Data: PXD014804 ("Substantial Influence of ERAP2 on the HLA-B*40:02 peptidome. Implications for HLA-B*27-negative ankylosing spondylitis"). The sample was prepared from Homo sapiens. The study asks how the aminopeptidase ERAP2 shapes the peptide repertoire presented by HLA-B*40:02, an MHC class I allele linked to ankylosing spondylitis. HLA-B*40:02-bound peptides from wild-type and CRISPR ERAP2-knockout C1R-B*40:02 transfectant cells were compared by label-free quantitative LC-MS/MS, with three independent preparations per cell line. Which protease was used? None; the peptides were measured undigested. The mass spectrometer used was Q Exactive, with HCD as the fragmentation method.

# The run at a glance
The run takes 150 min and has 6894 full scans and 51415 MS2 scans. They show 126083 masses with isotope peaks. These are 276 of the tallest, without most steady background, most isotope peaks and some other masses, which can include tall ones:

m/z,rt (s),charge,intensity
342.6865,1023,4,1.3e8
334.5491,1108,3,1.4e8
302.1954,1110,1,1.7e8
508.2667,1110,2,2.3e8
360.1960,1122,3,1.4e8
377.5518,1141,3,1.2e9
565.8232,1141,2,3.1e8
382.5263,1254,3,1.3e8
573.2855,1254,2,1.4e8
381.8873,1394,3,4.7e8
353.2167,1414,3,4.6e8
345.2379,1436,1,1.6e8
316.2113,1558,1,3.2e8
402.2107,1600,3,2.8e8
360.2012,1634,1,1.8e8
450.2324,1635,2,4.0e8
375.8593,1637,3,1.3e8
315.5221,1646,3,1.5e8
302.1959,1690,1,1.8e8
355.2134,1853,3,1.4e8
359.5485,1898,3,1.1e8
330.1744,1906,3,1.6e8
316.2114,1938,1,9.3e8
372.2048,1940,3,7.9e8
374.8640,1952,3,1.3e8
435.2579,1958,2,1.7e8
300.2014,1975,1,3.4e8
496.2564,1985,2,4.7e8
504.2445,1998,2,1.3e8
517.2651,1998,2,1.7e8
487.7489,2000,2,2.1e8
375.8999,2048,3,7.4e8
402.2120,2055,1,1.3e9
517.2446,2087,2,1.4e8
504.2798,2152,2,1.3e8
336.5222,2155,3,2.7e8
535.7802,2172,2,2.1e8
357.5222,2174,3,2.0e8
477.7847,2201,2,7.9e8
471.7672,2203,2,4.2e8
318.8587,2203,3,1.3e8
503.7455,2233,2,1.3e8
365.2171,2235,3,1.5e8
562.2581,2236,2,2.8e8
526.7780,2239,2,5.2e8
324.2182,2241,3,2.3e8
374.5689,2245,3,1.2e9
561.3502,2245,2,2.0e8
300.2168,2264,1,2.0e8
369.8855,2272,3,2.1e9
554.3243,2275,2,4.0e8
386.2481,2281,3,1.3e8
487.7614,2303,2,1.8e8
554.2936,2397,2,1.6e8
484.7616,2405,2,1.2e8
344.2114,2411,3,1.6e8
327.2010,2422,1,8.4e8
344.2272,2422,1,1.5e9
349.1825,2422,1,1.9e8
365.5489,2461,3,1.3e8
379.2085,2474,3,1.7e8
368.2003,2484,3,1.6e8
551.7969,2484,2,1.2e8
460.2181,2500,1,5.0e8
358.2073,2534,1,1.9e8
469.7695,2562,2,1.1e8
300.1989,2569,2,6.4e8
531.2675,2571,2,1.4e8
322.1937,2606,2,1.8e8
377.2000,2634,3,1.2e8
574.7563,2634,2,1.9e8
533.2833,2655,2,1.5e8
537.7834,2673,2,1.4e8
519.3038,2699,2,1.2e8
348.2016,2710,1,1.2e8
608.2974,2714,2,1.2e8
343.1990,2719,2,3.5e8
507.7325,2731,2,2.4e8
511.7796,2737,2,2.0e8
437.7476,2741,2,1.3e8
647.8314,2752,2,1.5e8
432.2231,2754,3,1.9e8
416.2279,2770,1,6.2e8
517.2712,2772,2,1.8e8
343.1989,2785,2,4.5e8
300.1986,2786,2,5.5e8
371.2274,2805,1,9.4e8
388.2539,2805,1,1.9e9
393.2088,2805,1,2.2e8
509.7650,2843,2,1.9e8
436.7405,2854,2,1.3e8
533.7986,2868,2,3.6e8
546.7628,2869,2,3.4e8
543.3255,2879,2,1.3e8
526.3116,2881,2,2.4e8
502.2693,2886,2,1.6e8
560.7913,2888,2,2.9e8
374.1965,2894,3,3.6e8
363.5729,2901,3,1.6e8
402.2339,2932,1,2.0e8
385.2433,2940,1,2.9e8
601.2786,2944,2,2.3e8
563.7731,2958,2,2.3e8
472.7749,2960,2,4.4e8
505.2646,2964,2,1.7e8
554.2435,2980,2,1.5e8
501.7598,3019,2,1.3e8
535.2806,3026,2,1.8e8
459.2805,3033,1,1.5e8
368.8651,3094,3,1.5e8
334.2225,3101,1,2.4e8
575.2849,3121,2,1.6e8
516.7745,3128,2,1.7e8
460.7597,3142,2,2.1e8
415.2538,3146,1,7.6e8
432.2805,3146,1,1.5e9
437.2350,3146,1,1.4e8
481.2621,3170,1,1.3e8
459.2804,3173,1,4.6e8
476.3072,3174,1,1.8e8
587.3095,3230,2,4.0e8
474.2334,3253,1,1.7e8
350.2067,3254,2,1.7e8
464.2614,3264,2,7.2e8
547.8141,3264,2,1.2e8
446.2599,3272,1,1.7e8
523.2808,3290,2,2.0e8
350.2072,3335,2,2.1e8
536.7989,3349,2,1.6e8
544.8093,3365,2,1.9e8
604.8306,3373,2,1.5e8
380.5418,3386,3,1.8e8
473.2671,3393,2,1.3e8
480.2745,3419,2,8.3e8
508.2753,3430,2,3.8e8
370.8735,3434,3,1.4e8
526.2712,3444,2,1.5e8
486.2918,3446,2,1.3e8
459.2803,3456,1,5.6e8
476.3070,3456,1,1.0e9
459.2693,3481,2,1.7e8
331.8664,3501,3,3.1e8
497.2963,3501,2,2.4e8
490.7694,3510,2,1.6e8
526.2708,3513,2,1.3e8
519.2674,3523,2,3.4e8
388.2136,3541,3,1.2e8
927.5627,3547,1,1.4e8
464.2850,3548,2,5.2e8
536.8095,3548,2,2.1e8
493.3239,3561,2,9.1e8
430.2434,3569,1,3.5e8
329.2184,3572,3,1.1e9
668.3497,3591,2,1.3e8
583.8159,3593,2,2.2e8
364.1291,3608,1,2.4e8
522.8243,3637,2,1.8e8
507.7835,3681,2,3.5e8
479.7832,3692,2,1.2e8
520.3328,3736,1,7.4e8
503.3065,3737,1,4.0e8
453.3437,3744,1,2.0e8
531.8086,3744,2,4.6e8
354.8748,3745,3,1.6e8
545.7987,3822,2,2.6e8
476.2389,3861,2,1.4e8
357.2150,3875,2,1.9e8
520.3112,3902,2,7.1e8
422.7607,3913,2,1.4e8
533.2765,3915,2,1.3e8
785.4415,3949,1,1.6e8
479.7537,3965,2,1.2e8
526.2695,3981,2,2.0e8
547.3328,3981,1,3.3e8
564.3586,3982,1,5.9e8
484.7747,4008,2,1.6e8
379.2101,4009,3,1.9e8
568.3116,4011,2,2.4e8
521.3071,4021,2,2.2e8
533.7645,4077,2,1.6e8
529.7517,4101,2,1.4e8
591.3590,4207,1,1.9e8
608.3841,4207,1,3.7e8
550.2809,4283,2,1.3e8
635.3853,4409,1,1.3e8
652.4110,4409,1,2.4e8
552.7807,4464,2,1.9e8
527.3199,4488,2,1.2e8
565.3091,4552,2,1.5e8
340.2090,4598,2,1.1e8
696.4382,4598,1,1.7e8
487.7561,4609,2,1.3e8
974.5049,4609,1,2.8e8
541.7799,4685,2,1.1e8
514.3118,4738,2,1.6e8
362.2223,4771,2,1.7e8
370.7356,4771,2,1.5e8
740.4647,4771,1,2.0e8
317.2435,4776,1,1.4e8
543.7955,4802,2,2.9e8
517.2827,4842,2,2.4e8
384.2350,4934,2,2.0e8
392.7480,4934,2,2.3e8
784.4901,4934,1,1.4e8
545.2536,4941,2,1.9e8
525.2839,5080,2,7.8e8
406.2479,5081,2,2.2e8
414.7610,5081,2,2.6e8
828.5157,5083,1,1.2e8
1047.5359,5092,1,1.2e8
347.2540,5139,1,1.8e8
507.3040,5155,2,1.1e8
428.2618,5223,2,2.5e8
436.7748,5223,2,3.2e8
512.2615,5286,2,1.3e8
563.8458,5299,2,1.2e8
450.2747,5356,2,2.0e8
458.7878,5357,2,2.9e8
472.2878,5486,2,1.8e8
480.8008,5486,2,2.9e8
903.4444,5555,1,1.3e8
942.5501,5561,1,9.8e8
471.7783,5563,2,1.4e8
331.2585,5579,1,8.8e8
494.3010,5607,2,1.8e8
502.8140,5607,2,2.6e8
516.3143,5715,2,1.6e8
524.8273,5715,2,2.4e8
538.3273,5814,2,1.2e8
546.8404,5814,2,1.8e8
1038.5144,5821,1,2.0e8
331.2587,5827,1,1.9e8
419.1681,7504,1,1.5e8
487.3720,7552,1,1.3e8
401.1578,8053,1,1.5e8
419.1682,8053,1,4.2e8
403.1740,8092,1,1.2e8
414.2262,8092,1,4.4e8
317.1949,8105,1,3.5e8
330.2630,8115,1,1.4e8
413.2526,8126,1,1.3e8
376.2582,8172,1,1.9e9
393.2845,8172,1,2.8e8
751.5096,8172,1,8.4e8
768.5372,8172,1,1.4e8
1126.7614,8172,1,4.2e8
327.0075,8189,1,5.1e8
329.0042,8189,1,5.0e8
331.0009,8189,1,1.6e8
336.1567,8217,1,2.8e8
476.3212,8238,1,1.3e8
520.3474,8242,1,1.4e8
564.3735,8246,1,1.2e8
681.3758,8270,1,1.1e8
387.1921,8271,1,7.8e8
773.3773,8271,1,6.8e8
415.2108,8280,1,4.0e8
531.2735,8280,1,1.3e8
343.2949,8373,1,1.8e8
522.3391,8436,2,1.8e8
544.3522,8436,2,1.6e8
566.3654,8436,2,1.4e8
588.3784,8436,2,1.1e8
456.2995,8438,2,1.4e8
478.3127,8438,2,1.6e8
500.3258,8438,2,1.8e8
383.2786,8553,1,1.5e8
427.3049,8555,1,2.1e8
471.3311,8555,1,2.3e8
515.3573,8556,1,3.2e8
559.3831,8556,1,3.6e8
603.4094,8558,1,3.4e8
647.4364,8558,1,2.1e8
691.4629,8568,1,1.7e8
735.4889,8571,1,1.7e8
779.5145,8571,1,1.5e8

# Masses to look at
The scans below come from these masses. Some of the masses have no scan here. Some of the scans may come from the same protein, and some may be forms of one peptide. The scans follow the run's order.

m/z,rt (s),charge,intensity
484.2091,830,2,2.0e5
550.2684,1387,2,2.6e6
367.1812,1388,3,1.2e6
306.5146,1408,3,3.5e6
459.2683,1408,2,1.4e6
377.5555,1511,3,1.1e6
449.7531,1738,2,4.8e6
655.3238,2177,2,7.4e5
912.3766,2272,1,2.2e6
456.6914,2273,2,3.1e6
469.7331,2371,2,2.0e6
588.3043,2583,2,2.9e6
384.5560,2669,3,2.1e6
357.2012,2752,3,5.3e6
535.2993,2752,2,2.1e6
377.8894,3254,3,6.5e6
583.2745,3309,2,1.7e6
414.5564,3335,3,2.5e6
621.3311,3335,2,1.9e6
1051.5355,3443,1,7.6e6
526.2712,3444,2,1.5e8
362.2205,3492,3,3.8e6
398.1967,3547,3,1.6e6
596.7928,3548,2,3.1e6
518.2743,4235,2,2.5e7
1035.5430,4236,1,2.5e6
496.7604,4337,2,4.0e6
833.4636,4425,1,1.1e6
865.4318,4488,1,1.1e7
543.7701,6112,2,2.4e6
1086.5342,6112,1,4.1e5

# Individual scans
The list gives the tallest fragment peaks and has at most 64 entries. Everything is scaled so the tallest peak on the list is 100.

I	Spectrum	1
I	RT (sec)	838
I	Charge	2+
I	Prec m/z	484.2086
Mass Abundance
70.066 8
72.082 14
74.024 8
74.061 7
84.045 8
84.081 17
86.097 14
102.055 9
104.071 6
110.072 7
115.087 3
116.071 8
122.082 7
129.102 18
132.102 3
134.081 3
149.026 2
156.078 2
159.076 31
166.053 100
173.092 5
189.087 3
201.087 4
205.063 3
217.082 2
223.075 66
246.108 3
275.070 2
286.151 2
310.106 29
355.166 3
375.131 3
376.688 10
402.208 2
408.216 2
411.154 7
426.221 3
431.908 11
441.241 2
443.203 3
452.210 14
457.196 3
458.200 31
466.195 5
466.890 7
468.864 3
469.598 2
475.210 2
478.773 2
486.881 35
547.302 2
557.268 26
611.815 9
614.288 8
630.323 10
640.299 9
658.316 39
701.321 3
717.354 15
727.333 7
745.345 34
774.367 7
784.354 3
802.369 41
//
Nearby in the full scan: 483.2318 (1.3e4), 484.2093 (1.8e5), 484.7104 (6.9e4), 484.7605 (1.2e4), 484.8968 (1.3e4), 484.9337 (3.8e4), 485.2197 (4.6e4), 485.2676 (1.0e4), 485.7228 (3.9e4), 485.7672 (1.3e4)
Rank 1: REGDVTSGM[+15.9949]
Match confidence: 90%
Runners-up: none in contention
Matched peaks: imm V (72.082), imm T (74.061), imm E-H2O (84.045), imm E (102.055), y2-CH4SO (159.076), y1 (166.053), internal TS (189.087), y2-H2O (205.063), y2 (223.075), y3-CH4SO (246.108), b2 (286.151), y3 (310.106), y4 (411.154), parent-CH4SO(2+) (452.210), b4 (458.200), parent-H2O(2+) (475.210), b5 (557.268), a6 (630.323), b6-H2O (640.299), b6 (658.316), a7 (717.354), b7-H2O (727.333), b7 (745.345), b8-H2O (784.354), b8 (802.369)

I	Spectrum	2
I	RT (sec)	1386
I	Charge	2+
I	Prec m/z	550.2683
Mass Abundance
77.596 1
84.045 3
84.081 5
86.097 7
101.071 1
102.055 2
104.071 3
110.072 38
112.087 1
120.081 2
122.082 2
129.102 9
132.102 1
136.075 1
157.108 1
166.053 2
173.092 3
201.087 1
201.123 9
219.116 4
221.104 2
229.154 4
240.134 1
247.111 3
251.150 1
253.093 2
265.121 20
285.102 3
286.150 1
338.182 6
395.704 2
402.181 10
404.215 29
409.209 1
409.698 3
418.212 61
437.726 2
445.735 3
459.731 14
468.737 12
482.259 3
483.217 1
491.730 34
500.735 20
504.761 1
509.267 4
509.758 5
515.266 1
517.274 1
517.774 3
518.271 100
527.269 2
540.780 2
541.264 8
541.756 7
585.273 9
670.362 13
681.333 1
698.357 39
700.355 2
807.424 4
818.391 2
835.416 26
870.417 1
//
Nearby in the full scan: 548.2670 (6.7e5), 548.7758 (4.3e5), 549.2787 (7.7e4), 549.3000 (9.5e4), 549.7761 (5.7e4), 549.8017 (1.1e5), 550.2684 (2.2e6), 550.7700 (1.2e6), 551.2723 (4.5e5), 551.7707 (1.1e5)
Rank 1: RENGQLHM[+15.9949]V
Match confidence: 99%
Runners-up: none in contention
Matched peaks: imm E-H2O (84.045), imm L/I (86.097), imm Q (101.071), imm E (102.055), imm H (110.072), imm R-NH3 (112.087), y2-CH4SO (201.123), y2-H2O (247.111), internal LH (251.150), y2 (265.121), internal HM[+15.9949] (285.102), b2 (286.150), y3-CH4SO (338.182), y3 (402.181), b7-H2O(2+) (409.209), b7-NH3(2+) (409.698), b7(2+) (418.212), b8-NH3(2+) (483.217), b8(2+) (491.730), y4 (515.266), parent-CH4SO(2+) (518.271), parent-H2O(2+) (541.264), parent-NH3(2+) (541.756), b5 (585.273), a6 (670.362), b6-NH3 (681.333), b6 (698.357), a7 (807.424), b7-NH3 (818.391), b7 (835.416)

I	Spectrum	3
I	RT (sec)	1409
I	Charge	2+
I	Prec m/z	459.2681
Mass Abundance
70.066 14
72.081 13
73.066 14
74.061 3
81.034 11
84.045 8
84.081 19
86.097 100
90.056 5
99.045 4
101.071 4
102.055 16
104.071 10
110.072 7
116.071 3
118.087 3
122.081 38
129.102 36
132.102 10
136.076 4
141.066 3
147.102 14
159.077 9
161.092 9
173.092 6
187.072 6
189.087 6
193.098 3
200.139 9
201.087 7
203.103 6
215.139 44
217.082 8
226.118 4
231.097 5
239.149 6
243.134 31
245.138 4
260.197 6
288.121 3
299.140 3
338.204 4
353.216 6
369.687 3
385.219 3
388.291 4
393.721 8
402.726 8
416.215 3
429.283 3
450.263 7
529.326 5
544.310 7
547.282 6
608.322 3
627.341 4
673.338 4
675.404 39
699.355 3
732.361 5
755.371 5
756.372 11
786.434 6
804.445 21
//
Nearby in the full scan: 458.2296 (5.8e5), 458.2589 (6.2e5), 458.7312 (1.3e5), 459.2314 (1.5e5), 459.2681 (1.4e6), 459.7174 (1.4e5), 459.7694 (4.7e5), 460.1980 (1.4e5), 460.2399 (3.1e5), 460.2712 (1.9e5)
Rank 1: IESEAKKL
Match confidence: 95%
Runners-up: none in contention
Matched peaks: imm E-H2O (84.045), imm K-NH3 (84.081), imm L/I (86.097), imm E (102.055), y1 (132.102), internal EA-CO (173.092), internal ES-CO (189.087), internal AK (200.139), internal EA (201.087), a2 (215.139), internal ES (217.082), b2 (243.134), y2 (260.197), y6(2+) (338.204), y3 (388.291), b7(2+) (393.721), y7(2+) (402.726), internal SEAK (416.215), parent-H2O(2+) (450.263), y6 (675.404), b7 (786.434), y7 (804.445)

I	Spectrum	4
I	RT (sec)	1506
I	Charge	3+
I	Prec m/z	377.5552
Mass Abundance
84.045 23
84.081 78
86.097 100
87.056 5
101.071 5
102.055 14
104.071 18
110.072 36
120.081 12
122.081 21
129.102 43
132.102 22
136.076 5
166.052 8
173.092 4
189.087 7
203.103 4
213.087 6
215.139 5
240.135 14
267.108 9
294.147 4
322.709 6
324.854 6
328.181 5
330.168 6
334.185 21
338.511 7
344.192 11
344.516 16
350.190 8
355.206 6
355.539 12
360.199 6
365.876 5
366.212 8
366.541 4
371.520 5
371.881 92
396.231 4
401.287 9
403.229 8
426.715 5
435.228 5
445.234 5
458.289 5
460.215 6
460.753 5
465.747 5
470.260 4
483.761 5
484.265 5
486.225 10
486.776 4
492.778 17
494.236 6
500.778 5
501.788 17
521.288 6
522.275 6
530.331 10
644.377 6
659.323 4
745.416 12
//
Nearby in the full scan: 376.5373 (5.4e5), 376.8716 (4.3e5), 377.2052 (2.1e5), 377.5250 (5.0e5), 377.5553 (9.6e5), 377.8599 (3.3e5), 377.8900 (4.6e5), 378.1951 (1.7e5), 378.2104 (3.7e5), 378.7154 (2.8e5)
Rank 1: KEKTNERLL
Match confidence: 99%
Runners-up: none in contention
Matched peaks: imm E-H2O (84.045), imm K-NH3 (84.081), imm L/I (86.097), imm N (87.056), imm E (102.055), y1 (132.102), b2-H2O (240.135), internal KTN (344.192), parent-NH3(3+) (371.881), y3 (401.287), b7-NH3(2+) (435.228), b4-NH3 (470.260), y8-H2O(2+) (492.778), y8(2+) (501.788), y4 (530.331), y5 (644.377), y6 (745.416)

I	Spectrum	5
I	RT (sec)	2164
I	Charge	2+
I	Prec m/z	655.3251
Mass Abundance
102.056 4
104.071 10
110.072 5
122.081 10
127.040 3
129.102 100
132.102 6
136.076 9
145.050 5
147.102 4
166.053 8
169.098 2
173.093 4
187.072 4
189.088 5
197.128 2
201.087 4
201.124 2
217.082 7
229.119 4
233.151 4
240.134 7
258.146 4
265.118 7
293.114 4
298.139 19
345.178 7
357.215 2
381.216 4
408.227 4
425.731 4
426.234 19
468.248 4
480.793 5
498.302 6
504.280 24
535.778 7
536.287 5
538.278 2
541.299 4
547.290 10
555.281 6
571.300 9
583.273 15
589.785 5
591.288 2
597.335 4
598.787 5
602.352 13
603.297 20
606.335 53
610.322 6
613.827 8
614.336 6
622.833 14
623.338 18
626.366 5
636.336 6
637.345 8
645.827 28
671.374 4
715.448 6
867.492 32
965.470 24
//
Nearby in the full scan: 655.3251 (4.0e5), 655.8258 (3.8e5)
Rank 1: not identified

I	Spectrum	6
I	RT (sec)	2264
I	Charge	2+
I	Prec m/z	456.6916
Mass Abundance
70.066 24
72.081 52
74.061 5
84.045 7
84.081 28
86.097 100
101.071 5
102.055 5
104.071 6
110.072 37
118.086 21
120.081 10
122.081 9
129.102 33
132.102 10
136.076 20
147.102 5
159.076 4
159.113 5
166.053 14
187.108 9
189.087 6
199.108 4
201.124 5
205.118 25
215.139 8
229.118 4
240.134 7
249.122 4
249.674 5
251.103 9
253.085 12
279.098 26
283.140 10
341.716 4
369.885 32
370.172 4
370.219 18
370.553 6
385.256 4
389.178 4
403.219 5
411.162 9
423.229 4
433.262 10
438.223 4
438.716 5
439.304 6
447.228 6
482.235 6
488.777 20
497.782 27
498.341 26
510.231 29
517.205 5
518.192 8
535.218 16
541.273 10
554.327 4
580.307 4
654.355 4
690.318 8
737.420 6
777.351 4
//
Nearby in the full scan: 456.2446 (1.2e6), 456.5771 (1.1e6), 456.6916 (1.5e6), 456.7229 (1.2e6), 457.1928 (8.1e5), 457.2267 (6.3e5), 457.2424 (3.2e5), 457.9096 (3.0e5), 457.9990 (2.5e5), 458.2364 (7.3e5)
Rank 1: YDVPANSM[+15.9949]
Match confidence: 98%
Runners-up: none in contention
Matched peaks: imm P (70.066), imm V (72.081), y1-CH4SO (102.055), imm Y (136.076), y1 (166.053), y2-CH4SO (189.087), a2 (251.103), y2 (253.085), b2 (279.098), internal PAN (283.140), internal PANS (370.172), y5-H2O (517.205), y5-NH3 (518.192), y5 (535.218)

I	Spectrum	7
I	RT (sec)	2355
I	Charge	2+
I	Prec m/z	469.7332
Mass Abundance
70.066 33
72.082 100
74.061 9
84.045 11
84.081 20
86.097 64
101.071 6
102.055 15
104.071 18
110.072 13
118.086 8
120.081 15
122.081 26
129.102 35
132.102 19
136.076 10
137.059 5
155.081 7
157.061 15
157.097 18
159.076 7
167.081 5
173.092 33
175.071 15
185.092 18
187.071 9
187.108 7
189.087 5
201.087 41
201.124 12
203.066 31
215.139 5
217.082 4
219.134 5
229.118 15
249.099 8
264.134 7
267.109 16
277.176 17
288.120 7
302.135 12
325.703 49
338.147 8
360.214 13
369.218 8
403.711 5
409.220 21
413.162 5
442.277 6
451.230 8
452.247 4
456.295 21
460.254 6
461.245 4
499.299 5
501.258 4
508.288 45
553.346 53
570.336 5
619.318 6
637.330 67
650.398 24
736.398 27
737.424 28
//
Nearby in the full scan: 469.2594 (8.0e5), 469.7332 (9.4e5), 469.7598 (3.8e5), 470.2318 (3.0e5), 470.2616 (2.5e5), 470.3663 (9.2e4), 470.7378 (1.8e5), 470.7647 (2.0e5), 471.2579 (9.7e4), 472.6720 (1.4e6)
Rank 1: SDVEVYRA
Match confidence: 95%
Runners-up: none in contention
Matched peaks: imm V (72.082), imm E-H2O (84.045), imm E (102.055), imm Y (136.076), a2 (175.071), b2 (203.066), b3 (302.135), y3 (409.220), b4-H2O (413.162), y4 (508.288), y5-H2O (619.318), y5 (637.330), y6 (736.398)

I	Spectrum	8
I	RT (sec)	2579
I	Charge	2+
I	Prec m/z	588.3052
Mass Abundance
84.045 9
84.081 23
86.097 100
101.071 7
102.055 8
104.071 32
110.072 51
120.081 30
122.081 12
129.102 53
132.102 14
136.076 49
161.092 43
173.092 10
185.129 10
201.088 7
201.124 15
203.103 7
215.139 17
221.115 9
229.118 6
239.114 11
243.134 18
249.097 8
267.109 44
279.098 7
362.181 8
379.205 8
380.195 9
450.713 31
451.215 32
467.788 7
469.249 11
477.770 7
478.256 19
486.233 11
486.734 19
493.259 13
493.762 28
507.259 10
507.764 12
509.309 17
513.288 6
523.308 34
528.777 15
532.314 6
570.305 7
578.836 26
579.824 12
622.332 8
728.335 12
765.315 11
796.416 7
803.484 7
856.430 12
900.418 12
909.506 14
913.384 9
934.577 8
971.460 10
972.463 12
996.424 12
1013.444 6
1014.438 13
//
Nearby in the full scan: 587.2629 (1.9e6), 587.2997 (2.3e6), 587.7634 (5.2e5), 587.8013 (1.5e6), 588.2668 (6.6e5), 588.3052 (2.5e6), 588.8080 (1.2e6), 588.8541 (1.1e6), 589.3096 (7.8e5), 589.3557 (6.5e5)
Rank 1: HEIGFGSKVTT
Match confidence: 99%
Runners-up: none in contention
Matched peaks: imm E-H2O (84.045), imm K-NH3 (84.081), imm L/I (86.097), y1-H2O (102.055), imm H (110.072), imm F (120.081), y2-H2O (203.103), y2 (221.115), a2 (239.114), b2-H2O (249.097), b2 (267.109), b3-H2O (362.181), b3 (380.195), b9-H2O(2+) (469.249), b9(2+) (478.256), b10(2+) (528.777), b7 (728.335), y8 (796.416), b8 (856.430), y9 (909.506)

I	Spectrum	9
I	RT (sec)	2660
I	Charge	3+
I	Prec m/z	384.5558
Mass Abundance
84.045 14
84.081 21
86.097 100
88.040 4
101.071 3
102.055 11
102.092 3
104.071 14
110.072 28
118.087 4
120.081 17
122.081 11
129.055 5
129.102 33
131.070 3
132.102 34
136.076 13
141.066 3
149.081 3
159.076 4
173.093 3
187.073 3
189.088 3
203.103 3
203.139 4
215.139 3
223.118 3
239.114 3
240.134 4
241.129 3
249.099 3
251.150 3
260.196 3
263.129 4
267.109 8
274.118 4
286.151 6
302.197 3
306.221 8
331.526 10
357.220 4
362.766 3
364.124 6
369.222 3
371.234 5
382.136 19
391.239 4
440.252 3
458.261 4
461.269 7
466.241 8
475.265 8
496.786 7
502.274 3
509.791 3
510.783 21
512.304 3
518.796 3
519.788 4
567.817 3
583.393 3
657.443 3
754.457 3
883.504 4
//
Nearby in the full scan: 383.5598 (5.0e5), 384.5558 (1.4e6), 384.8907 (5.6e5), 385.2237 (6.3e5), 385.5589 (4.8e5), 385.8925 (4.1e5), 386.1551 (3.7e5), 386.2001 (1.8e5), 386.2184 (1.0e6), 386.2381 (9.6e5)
Rank 1: HEDIKRGLAL
Match confidence: 99%
Runners-up: none in contention
Matched peaks: imm E-H2O (84.045), imm K-NH3 (84.081), imm L/I (86.097), imm D (88.040), imm E (102.055), imm H (110.072), y1 (132.102), y2 (203.139), a2 (239.114), b2-H2O (249.099), b2 (267.109), b3-H2O (364.124), b3 (382.136), b8(2+) (475.265), b9-NH3(2+) (502.274), b9(2+) (510.783), y6 (657.443)

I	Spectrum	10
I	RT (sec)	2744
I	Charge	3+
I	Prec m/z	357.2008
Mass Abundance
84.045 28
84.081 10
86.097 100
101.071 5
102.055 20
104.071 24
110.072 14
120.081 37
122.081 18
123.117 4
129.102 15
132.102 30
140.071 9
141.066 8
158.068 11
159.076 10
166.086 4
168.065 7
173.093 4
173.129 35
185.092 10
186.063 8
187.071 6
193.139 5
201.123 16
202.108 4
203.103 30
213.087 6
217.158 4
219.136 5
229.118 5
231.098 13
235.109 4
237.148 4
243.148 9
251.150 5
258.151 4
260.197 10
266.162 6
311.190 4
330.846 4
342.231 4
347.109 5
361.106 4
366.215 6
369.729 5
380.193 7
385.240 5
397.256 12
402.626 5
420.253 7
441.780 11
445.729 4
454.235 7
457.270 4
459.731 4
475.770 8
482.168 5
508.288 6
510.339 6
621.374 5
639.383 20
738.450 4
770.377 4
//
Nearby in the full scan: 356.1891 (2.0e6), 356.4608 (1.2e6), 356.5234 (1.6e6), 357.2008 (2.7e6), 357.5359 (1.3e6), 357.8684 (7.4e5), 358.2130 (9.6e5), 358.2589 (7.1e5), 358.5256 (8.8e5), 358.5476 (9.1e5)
Rank 1: TETVELHKL
Match confidence: 99%
Runners-up: none in contention
Matched peaks: imm E-H2O (84.045), imm K-NH3 (84.081), imm L/I (86.097), imm E (102.055), imm H (110.072), y1 (132.102), a2 (203.103), b2-H2O (213.087), b2 (231.098), y2 (260.197), y5-H2O(2+) (311.190), y6(2+) (369.729), internal ELH (380.193), y3 (397.256), y7(2+) (420.253), y8-H2O(2+) (475.770), internal ELHK (508.288), y4 (510.339), y5-H2O (621.374), y5 (639.383), y6 (738.450)

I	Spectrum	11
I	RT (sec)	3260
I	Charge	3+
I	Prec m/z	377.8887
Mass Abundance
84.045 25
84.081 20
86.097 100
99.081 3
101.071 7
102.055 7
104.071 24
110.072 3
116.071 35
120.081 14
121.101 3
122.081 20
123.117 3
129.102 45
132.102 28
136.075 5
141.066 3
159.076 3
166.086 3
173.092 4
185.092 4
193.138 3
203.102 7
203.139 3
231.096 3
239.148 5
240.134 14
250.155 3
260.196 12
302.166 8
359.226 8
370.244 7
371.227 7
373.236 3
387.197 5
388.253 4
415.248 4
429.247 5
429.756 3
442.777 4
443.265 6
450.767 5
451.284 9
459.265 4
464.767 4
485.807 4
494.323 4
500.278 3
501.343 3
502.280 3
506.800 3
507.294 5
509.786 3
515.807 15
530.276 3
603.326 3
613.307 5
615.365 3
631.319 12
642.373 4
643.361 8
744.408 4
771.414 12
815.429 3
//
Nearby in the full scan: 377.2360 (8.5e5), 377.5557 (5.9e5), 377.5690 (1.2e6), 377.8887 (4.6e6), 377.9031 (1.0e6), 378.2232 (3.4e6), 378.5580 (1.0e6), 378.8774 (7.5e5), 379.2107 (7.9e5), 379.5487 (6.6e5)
Rank 1: TERPFIQKL
Match confidence: 99%
Runners-up: none in contention
Matched peaks: imm E-H2O (84.045), imm K-NH3 (84.081), imm L/I (86.097), imm Q (101.071), imm E (102.055), imm F (120.081), y1 (132.102), a2 (203.102), b2 (231.096), y2 (260.196), y3-H2O (370.244), y3-NH3 (371.227), y6(2+) (373.236), b3 (387.197), y3 (388.253), y7-NH3(2+) (442.777), y7(2+) (451.284), y4 (501.343), y8-H2O(2+) (506.800), y8-NH3(2+) (507.294), y8(2+) (515.807), a5 (603.326), b5-H2O (613.307), b5 (631.319), b6 (744.408)

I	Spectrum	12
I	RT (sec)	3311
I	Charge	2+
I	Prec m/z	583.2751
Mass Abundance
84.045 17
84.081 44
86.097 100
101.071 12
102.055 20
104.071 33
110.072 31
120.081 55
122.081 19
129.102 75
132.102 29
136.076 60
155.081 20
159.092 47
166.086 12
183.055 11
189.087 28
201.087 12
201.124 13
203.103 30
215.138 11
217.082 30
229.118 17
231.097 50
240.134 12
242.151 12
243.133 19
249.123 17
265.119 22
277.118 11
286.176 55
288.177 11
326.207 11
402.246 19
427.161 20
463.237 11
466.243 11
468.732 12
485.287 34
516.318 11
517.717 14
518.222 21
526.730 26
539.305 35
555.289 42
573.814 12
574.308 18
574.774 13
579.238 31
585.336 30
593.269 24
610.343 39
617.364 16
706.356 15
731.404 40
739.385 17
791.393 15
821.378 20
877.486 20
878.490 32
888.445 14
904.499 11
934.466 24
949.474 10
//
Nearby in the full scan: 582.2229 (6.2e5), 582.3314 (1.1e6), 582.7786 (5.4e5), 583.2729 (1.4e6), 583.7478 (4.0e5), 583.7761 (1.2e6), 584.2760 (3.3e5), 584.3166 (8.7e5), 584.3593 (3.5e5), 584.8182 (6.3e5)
Rank 1: [-17.0265]-QEWEAHRNL
Match confidence: 99%
Runners-up: none in contention
Matched peaks: a1 (84.045), imm L/I (86.097), imm Q (101.071), imm E (102.055), imm H (110.072), y1 (132.102), imm W (159.092), y2-NH3 (229.118), y3 (402.246), b3 (427.161), y7(2+) (463.237), y4 (539.305), y5 (610.343), y6 (739.385)

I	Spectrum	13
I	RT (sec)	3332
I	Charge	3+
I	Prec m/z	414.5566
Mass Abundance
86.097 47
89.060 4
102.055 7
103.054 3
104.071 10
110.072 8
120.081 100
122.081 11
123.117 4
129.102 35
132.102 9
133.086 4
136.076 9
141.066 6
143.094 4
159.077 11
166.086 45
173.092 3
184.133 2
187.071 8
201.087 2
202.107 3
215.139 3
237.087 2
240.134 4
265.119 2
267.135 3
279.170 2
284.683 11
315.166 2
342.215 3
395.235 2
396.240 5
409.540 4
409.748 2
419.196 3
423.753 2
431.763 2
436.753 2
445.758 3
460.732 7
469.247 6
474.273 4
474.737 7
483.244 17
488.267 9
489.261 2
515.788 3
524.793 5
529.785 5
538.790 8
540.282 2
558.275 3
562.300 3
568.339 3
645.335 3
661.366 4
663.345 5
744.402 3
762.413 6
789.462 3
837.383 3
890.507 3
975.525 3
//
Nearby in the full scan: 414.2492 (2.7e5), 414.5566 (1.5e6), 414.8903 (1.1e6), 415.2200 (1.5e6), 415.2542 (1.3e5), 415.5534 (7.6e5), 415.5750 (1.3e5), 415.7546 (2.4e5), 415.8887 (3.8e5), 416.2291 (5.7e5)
Rank 1: GEKVLRYETF
Match confidence: 99%
Runners-up: none in contention
Matched peaks: imm L/I (86.097), imm E (102.055), imm F (120.081), imm Y (136.076), a2 (159.077), y1 (166.086), b2 (187.071), y2 (267.135), b3 (315.166), b6(2+) (342.215), b8(2+) (488.267), b9-H2O(2+) (529.785), b9(2+) (538.790), internal LRYE (562.300), b8 (975.525)

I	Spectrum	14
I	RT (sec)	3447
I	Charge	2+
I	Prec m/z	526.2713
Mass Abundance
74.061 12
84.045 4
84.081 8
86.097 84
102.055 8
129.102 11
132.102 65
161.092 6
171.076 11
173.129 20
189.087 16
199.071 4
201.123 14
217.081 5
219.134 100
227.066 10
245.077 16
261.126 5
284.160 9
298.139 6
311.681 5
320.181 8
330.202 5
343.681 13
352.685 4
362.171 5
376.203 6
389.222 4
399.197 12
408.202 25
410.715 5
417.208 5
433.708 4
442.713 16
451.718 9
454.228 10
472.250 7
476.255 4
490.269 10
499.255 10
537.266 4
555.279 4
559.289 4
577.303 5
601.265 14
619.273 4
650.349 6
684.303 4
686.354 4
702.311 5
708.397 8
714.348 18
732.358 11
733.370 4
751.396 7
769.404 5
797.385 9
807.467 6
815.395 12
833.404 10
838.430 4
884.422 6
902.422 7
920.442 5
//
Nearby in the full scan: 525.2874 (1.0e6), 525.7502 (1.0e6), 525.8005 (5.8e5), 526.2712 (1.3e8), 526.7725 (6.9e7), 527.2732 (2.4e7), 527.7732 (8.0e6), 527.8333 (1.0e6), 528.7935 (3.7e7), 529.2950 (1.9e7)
Rank 1: EDVKM[+15.9949]ITSL
Match confidence: 99%
Runners-up: none in contention
Matched peaks: imm T (74.061), imm E-H2O (84.045), imm K-NH3 (84.081), imm L/I (86.097), a1 (102.055), y1 (132.102), internal TS-CO (161.092), internal TS-H2O (171.076), internal TS (189.087), y2-H2O (201.123), a2 (217.081), y2 (219.134), b2-H2O (227.066), b2 (245.077), internal M[+15.9949]I (261.126), y3 (320.181), internal KM[+15.9949]I (389.222), b7-H2O(2+) (408.202), b7(2+) (417.208), b8-H2O(2+) (451.718), b4-H2O (454.228), internal KM[+15.9949]IT (490.269), b5-CH4SO (555.279), b5-H2O (601.265), b5 (619.273), y6 (708.397), b6-H2O (714.348), b6 (732.358), b7-CH4SO (769.404), y7 (807.467), b7-H2O (815.395), b7 (833.404), b8-H2O (902.422), b8 (920.442)

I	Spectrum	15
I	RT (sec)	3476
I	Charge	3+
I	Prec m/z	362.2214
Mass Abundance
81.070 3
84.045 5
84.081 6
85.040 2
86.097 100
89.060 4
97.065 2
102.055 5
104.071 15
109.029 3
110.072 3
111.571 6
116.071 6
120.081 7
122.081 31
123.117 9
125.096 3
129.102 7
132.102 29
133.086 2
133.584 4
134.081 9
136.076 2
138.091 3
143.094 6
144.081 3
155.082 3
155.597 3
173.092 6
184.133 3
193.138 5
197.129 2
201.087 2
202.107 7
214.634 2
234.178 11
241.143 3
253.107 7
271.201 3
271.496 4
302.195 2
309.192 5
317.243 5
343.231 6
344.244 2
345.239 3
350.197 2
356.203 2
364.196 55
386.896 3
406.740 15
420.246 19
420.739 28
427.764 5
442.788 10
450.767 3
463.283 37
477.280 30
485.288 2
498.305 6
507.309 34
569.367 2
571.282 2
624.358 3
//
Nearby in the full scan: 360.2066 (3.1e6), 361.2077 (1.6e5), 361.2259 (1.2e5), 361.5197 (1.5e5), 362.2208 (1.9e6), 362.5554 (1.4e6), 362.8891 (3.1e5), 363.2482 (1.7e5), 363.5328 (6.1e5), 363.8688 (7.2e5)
Rank 1: AERVDRIIL
Match confidence: 99%
Runners-up: none in contention
Matched peaks: imm E-H2O (84.045), imm L/I (86.097), imm E (102.055), y1 (132.102), a2 (173.092), b2 (201.087), b6(2+) (364.196), b7(2+) (420.739), y7(2+) (442.788), b8(2+) (477.280), y8-H2O(2+) (498.305), y8(2+) (507.309), b5 (571.282)

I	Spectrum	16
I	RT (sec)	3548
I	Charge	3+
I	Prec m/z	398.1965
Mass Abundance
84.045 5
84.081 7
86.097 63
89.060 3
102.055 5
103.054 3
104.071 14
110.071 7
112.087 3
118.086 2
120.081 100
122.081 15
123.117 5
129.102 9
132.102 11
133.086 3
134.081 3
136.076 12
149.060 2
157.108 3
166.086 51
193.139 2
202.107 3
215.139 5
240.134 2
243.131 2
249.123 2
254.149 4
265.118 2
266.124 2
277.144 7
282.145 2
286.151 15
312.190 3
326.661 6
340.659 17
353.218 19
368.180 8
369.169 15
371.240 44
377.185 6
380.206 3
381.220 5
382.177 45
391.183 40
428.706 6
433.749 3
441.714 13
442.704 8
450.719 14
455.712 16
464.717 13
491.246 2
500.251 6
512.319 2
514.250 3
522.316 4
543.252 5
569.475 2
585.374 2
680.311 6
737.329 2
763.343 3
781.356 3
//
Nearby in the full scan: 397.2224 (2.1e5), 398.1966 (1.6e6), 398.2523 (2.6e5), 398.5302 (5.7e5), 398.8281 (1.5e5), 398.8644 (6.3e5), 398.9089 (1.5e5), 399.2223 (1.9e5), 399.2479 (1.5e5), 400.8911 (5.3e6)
Rank 1: REQEHTFVF
Match confidence: 99%
Runners-up: none in contention
Matched peaks: imm E-H2O (84.045), imm E (102.055), imm H (110.071), imm R-NH3 (112.087), imm F (120.081), y1 (166.086), internal TF (249.123), b2 (286.151), b5(2+) (340.659), b6-H2O(2+) (382.177), b6(2+) (391.183), b7-H2O(2+) (455.712), b7(2+) (464.717), b8(2+) (514.250), b4 (543.252), b5 (680.311), b6-H2O (763.343), b6 (781.356)

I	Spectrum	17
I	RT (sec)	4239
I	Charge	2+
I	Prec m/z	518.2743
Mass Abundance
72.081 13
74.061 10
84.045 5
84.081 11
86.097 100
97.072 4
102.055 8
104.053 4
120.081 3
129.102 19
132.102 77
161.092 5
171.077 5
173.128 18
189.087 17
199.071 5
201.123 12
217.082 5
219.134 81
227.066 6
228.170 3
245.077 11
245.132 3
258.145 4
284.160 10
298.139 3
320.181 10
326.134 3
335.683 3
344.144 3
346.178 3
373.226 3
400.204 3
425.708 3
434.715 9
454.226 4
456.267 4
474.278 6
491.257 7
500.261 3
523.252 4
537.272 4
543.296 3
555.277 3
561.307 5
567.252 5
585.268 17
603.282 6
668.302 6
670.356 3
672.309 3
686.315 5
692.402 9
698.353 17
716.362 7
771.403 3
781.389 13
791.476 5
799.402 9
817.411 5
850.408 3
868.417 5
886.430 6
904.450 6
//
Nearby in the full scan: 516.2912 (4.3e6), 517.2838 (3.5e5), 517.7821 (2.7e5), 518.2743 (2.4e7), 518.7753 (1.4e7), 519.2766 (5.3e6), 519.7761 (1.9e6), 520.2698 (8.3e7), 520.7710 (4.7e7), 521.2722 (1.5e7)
Relative to scan 14, the neutral mass is about 15.99 Da lighter. The peaks in common include that scan's b2, y1, y2 and y3. Moved by the same mass: scan 14's b5 to 603.282, b6 to 716.362, b7 to 817.411, b8 to 904.450, y6 to 692.402.
Rank 1: EDVKMITSL
Match confidence: 99%
Runners-up: none in contention
Matched peaks: imm V (72.081), imm T (74.061), imm E-H2O (84.045), imm K-NH3 (84.081), imm L/I (86.097), a1 (102.055), imm M (104.053), y1 (132.102), internal TS-CO (161.092), internal TS-H2O (171.077), internal TS (189.087), y2-H2O (201.123), a2 (217.082), y2 (219.134), b2-H2O (227.066), internal VK (228.170), b2 (245.077), internal MI (245.132), y3 (320.181), b3-H2O (326.134), b3 (344.144), internal MIT (346.178), internal KMI (373.226), b7-H2O(2+) (400.204), b4-H2O (454.226), internal KMIT (474.278), b5-H2O (585.268), b5 (603.282), y6 (692.402), b6-H2O (698.353), b6 (716.362), y7 (791.476), b7-H2O (799.402), b7 (817.411), b8-H2O (886.430), b8 (904.450)

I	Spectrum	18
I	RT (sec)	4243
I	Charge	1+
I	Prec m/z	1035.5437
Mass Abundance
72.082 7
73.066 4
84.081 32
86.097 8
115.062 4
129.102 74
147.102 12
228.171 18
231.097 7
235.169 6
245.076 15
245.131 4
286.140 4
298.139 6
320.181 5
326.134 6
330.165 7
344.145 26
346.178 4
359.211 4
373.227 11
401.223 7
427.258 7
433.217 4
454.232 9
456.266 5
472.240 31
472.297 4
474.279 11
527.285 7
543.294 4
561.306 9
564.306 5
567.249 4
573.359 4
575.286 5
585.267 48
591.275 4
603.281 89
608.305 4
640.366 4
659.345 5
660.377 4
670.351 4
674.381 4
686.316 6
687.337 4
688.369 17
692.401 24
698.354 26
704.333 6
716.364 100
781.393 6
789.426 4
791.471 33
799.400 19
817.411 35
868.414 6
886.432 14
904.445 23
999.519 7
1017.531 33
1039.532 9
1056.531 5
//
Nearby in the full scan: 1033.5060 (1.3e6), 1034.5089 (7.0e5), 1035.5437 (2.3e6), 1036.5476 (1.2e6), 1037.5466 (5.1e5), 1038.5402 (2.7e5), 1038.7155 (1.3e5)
The same neutral mass as scan 17, at another charge and at about the same time. Recurring here: scan 17's b3, b5, b6, b7, b8, y3, y6 and y7.
Rank 1: EDVKMITSL
Match confidence: 99%
Runners-up: none in contention
Matched peaks: imm V (72.082), imm K-NH3 (84.081), imm L/I (86.097), internal VK (228.171), b2 (245.076), internal MI (245.131), y3 (320.181), b3 (344.145), internal MIT (346.178), internal VKM (359.211), internal KMI (373.227), b4-H2O (454.232), b4 (472.240), internal VKMI (472.297), y5 (564.306), a5 (575.286), b5-H2O (585.267), b5 (603.281), a6 (688.369), y6 (692.401), b6-H2O (698.354), b6 (716.364), y7 (791.471), b7-H2O (799.400), b7 (817.411), b8-H2O (886.432), b8 (904.445), parent-H2O (1017.531)

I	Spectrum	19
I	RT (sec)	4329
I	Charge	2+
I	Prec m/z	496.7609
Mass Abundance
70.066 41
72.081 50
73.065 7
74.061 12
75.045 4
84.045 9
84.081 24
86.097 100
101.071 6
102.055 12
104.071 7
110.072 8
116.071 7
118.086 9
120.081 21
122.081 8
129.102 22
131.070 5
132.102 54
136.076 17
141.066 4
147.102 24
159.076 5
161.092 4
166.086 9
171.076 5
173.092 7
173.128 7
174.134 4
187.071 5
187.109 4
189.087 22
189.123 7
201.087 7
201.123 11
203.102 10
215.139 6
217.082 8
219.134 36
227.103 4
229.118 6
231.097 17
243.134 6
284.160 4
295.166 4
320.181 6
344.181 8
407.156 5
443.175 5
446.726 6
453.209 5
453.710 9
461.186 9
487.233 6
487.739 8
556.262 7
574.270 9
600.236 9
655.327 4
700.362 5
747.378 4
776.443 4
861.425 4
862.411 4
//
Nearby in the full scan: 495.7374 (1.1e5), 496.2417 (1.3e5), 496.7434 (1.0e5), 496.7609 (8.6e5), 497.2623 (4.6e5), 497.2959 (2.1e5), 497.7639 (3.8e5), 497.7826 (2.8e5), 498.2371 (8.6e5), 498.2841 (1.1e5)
Rank 1: TETEIVTSL
Match confidence: 99%
Runners-up: none in contention
Matched peaks: imm V (72.081), a1 (74.061), imm E-H2O (84.045), imm L/I (86.097), imm E (102.055), y1 (132.102), internal TS-CO (161.092), internal TS-H2O (171.076), internal TS (189.087), y2-H2O (201.123), a2 (203.102), internal EI-CO (215.139), y2 (219.134), b2 (231.097), internal EI (243.134), y3 (320.181), internal TEI (344.181), b4-H2O (443.175), b4 (461.186), b5-H2O (556.262), b5 (574.270), b6-H2O (655.327), b8 (861.425)

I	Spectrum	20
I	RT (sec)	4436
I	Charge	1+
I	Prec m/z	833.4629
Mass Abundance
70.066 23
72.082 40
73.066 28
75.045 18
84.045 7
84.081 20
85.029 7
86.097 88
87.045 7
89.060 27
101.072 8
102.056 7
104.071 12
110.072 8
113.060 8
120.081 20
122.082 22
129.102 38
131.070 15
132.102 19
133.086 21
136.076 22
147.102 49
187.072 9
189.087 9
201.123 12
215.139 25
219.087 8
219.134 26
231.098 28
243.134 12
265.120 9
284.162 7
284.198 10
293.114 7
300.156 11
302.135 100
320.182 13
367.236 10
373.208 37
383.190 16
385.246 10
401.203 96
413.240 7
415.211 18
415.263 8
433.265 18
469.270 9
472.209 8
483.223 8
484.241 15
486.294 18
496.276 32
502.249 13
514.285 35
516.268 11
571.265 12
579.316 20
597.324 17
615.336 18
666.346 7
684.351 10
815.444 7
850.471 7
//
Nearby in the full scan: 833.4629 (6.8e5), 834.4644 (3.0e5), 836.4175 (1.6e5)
Rank 1: TEAVLTSL
Match confidence: 99%
Runners-up: none in contention
Matched peaks: imm V (72.082), imm E-H2O (84.045), imm L/I (86.097), imm E (102.056), y1 (132.102), internal TS (189.087), y2-H2O (201.123), internal LT (215.139), y2 (219.134), b2 (231.098), internal AVL (284.198), internal EAV (300.156), b3 (302.135), y3 (320.182), a4 (373.208), b4-H2O (383.190), internal AVLT (385.246), b4 (401.203), internal EAVL (413.240), y4 (433.265), a5 (486.294), b5-H2O (496.276), b5 (514.285), b6-H2O (597.324), b6 (615.336), b7-H2O (684.351), parent-H2O (815.444)

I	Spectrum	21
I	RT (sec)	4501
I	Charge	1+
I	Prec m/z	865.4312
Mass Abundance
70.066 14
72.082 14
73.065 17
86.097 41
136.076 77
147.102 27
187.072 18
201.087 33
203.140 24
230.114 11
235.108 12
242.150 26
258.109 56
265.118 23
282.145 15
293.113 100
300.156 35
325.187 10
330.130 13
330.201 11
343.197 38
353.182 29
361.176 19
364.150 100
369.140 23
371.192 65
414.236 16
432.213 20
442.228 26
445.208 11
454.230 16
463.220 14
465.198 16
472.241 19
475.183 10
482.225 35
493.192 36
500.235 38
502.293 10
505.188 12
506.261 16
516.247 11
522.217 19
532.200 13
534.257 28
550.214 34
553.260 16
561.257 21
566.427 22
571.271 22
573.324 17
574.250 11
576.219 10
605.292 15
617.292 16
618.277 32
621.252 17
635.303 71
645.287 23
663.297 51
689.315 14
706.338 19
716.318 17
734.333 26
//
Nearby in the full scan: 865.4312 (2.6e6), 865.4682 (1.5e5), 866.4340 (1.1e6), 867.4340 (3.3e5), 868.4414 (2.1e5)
Rank 1: YEAEGLAL
Match confidence: 99%
Runners-up: none in contention
Matched peaks: imm L/I (86.097), imm Y (136.076), y2 (203.140), internal GLA (242.150), internal AEG (258.109), a2 (265.118), internal EGL-H2O (282.145), b2 (293.113), internal EGL (300.156), internal EAE (330.130), b3 (364.150), internal AEGL (371.192), a4 (465.198), b4-H2O (475.183), b4 (493.192), a5 (522.217), b5-H2O (532.200), b5 (550.214), y6 (573.324), a6 (635.303), b6-H2O (645.287), b6 (663.297), a7 (706.338), b7-H2O (716.318), b7 (734.333)

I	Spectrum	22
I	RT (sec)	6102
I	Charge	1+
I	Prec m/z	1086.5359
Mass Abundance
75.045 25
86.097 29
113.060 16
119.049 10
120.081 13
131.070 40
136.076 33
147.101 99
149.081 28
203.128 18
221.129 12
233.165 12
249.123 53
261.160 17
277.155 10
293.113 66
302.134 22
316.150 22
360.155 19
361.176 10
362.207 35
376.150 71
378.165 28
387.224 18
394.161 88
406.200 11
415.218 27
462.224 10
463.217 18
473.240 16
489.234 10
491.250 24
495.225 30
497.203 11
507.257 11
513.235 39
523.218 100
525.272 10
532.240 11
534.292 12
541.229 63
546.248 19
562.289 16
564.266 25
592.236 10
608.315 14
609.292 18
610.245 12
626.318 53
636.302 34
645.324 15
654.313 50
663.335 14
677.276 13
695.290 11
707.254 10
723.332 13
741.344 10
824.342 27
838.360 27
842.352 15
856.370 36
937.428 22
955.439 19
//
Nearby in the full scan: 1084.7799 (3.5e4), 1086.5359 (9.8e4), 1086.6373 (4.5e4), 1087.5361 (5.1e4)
Rank 1: YETFISDVL
Match confidence: 99%
Runners-up: none in contention
Matched peaks: imm L/I (86.097), imm F (120.081), imm Y (136.076), b2 (293.113), internal SDV (302.134), internal ISD (316.150), internal ETF-H2O (360.155), internal TFI (362.207), internal ETF (378.165), b3 (394.161), y4-H2O (415.218), internal FISD (463.217), internal ETFI (491.250), a4 (513.235), b4-H2O (523.218), b4 (541.229), a5 (626.318), b5-H2O (636.302), b5 (654.313), b6-H2O (723.332), b6 (741.344), b7-H2O (838.360), b7 (856.370), b8-H2O (937.428), b8 (955.439)

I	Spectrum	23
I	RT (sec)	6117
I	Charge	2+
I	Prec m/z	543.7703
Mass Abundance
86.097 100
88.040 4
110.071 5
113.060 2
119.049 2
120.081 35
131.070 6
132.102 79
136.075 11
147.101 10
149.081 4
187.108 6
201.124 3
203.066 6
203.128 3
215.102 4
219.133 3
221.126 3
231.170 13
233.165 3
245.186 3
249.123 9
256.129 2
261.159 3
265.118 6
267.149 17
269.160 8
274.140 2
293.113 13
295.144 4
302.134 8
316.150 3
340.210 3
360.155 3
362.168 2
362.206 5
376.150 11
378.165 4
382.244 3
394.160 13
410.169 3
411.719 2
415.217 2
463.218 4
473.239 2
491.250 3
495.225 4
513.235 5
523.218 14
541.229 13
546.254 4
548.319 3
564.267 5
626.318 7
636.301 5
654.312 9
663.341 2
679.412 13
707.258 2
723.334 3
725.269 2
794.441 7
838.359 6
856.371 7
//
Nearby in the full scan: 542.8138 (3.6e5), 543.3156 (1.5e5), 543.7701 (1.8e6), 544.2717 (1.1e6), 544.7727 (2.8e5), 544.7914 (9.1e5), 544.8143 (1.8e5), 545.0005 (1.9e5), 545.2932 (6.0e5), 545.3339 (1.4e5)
Same neutral mass as scan 22, at another charge and at about the same time. The peaks in common include scan 22's b2, b3, b4, b5 and b7.
Rank 1: YETFISDVL
Match confidence: 99%
Runners-up: none in contention
Matched peaks: imm L/I (86.097), imm D (88.040), imm F (120.081), y1 (132.102), imm Y (136.075), internal DV-CO (187.108), internal IS (201.124), internal SD (203.066), internal DV (215.102), internal TF-CO (221.126), y2 (231.170), internal FI-CO (233.165), internal TF (249.123), internal FI (261.159), a2 (265.118), b2 (293.113), internal SDV (302.134), internal ISD (316.150), internal ETF-H2O (360.155), internal TFI (362.206), b3-H2O (376.150), internal ETF (378.165), b3 (394.160), y4-H2O (415.217), internal FISD (463.218), internal ETFI (491.250), a4 (513.235), b4-H2O (523.218), b4 (541.229), a5 (626.318), b5-H2O (636.301), b5 (654.312), b6-H2O (723.334), b7-H2O (838.359), b7 (856.371)

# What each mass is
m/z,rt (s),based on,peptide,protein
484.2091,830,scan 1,REGDVTSGM[+15.9949],ZFR
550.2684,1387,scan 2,RENGQLHM[+15.9949]V,LRRC42
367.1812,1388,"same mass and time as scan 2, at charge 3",RENGQLHM[+15.9949]V,LRRC42
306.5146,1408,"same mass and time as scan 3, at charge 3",IESEAKKL,CEP350
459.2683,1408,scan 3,IESEAKKL,CEP350
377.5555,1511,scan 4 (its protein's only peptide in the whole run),KEKTNERLL,MED11 (rests on one peptide)
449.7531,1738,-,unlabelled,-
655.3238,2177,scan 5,unlabelled,-
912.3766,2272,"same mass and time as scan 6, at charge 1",YDVPANSM[+15.9949],BUB3
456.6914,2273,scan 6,YDVPANSM[+15.9949],BUB3
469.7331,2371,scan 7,SDVEVYRA,HLA-DQB1
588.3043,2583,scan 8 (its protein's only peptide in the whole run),HEIGFGSKVTT,PARK7 (rests on one peptide)
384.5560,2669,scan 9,HEDIKRGLAL,MCM2
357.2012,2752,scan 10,TETVELHKL,SARNP
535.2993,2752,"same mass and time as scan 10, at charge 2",TETVELHKL,SARNP
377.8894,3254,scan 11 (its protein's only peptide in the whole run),TERPFIQKL,ATG5 (rests on one peptide)
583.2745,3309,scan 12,[-17.0265]-QEWEAHRNL,TCF25
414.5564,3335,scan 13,GEKVLRYETF,UXT
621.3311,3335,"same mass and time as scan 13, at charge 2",GEKVLRYETF,UXT
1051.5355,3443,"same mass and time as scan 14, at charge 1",EDVKM[+15.9949]ITSL,MCM2
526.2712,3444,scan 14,EDVKM[+15.9949]ITSL,MCM2
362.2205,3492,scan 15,AERVDRIIL,EHD1 (or a close relative)
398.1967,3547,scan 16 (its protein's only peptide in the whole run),REQEHTFVF,EPB41L4B (rests on one peptide)
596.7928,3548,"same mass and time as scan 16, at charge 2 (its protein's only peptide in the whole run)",REQEHTFVF,EPB41L4B (rests on one peptide)
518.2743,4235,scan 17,EDVKMITSL,MCM2
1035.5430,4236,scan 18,EDVKMITSL,MCM2
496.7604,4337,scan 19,TETEIVTSL,BBS2
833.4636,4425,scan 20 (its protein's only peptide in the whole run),TEAVLTSL,MON2 (rests on one peptide)
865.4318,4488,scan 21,YEAEGLAL,MCM2
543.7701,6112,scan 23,YETFISDVL,UXT
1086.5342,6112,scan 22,YETFISDVL,UXT

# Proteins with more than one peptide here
- Scans 9, 14, 17, 18 and 21: 3 peptides of DNA replication licensing factor MCM2 (MCM2, P49736). These scans cover residues 90-97, 459-467 and 488-497 of its 904 residues.
- Scans 13, 22 and 23: 2 peptides of Protein UXT (UXT, Q9UBK9). These scans cover residues 14-28 of its 157 residues.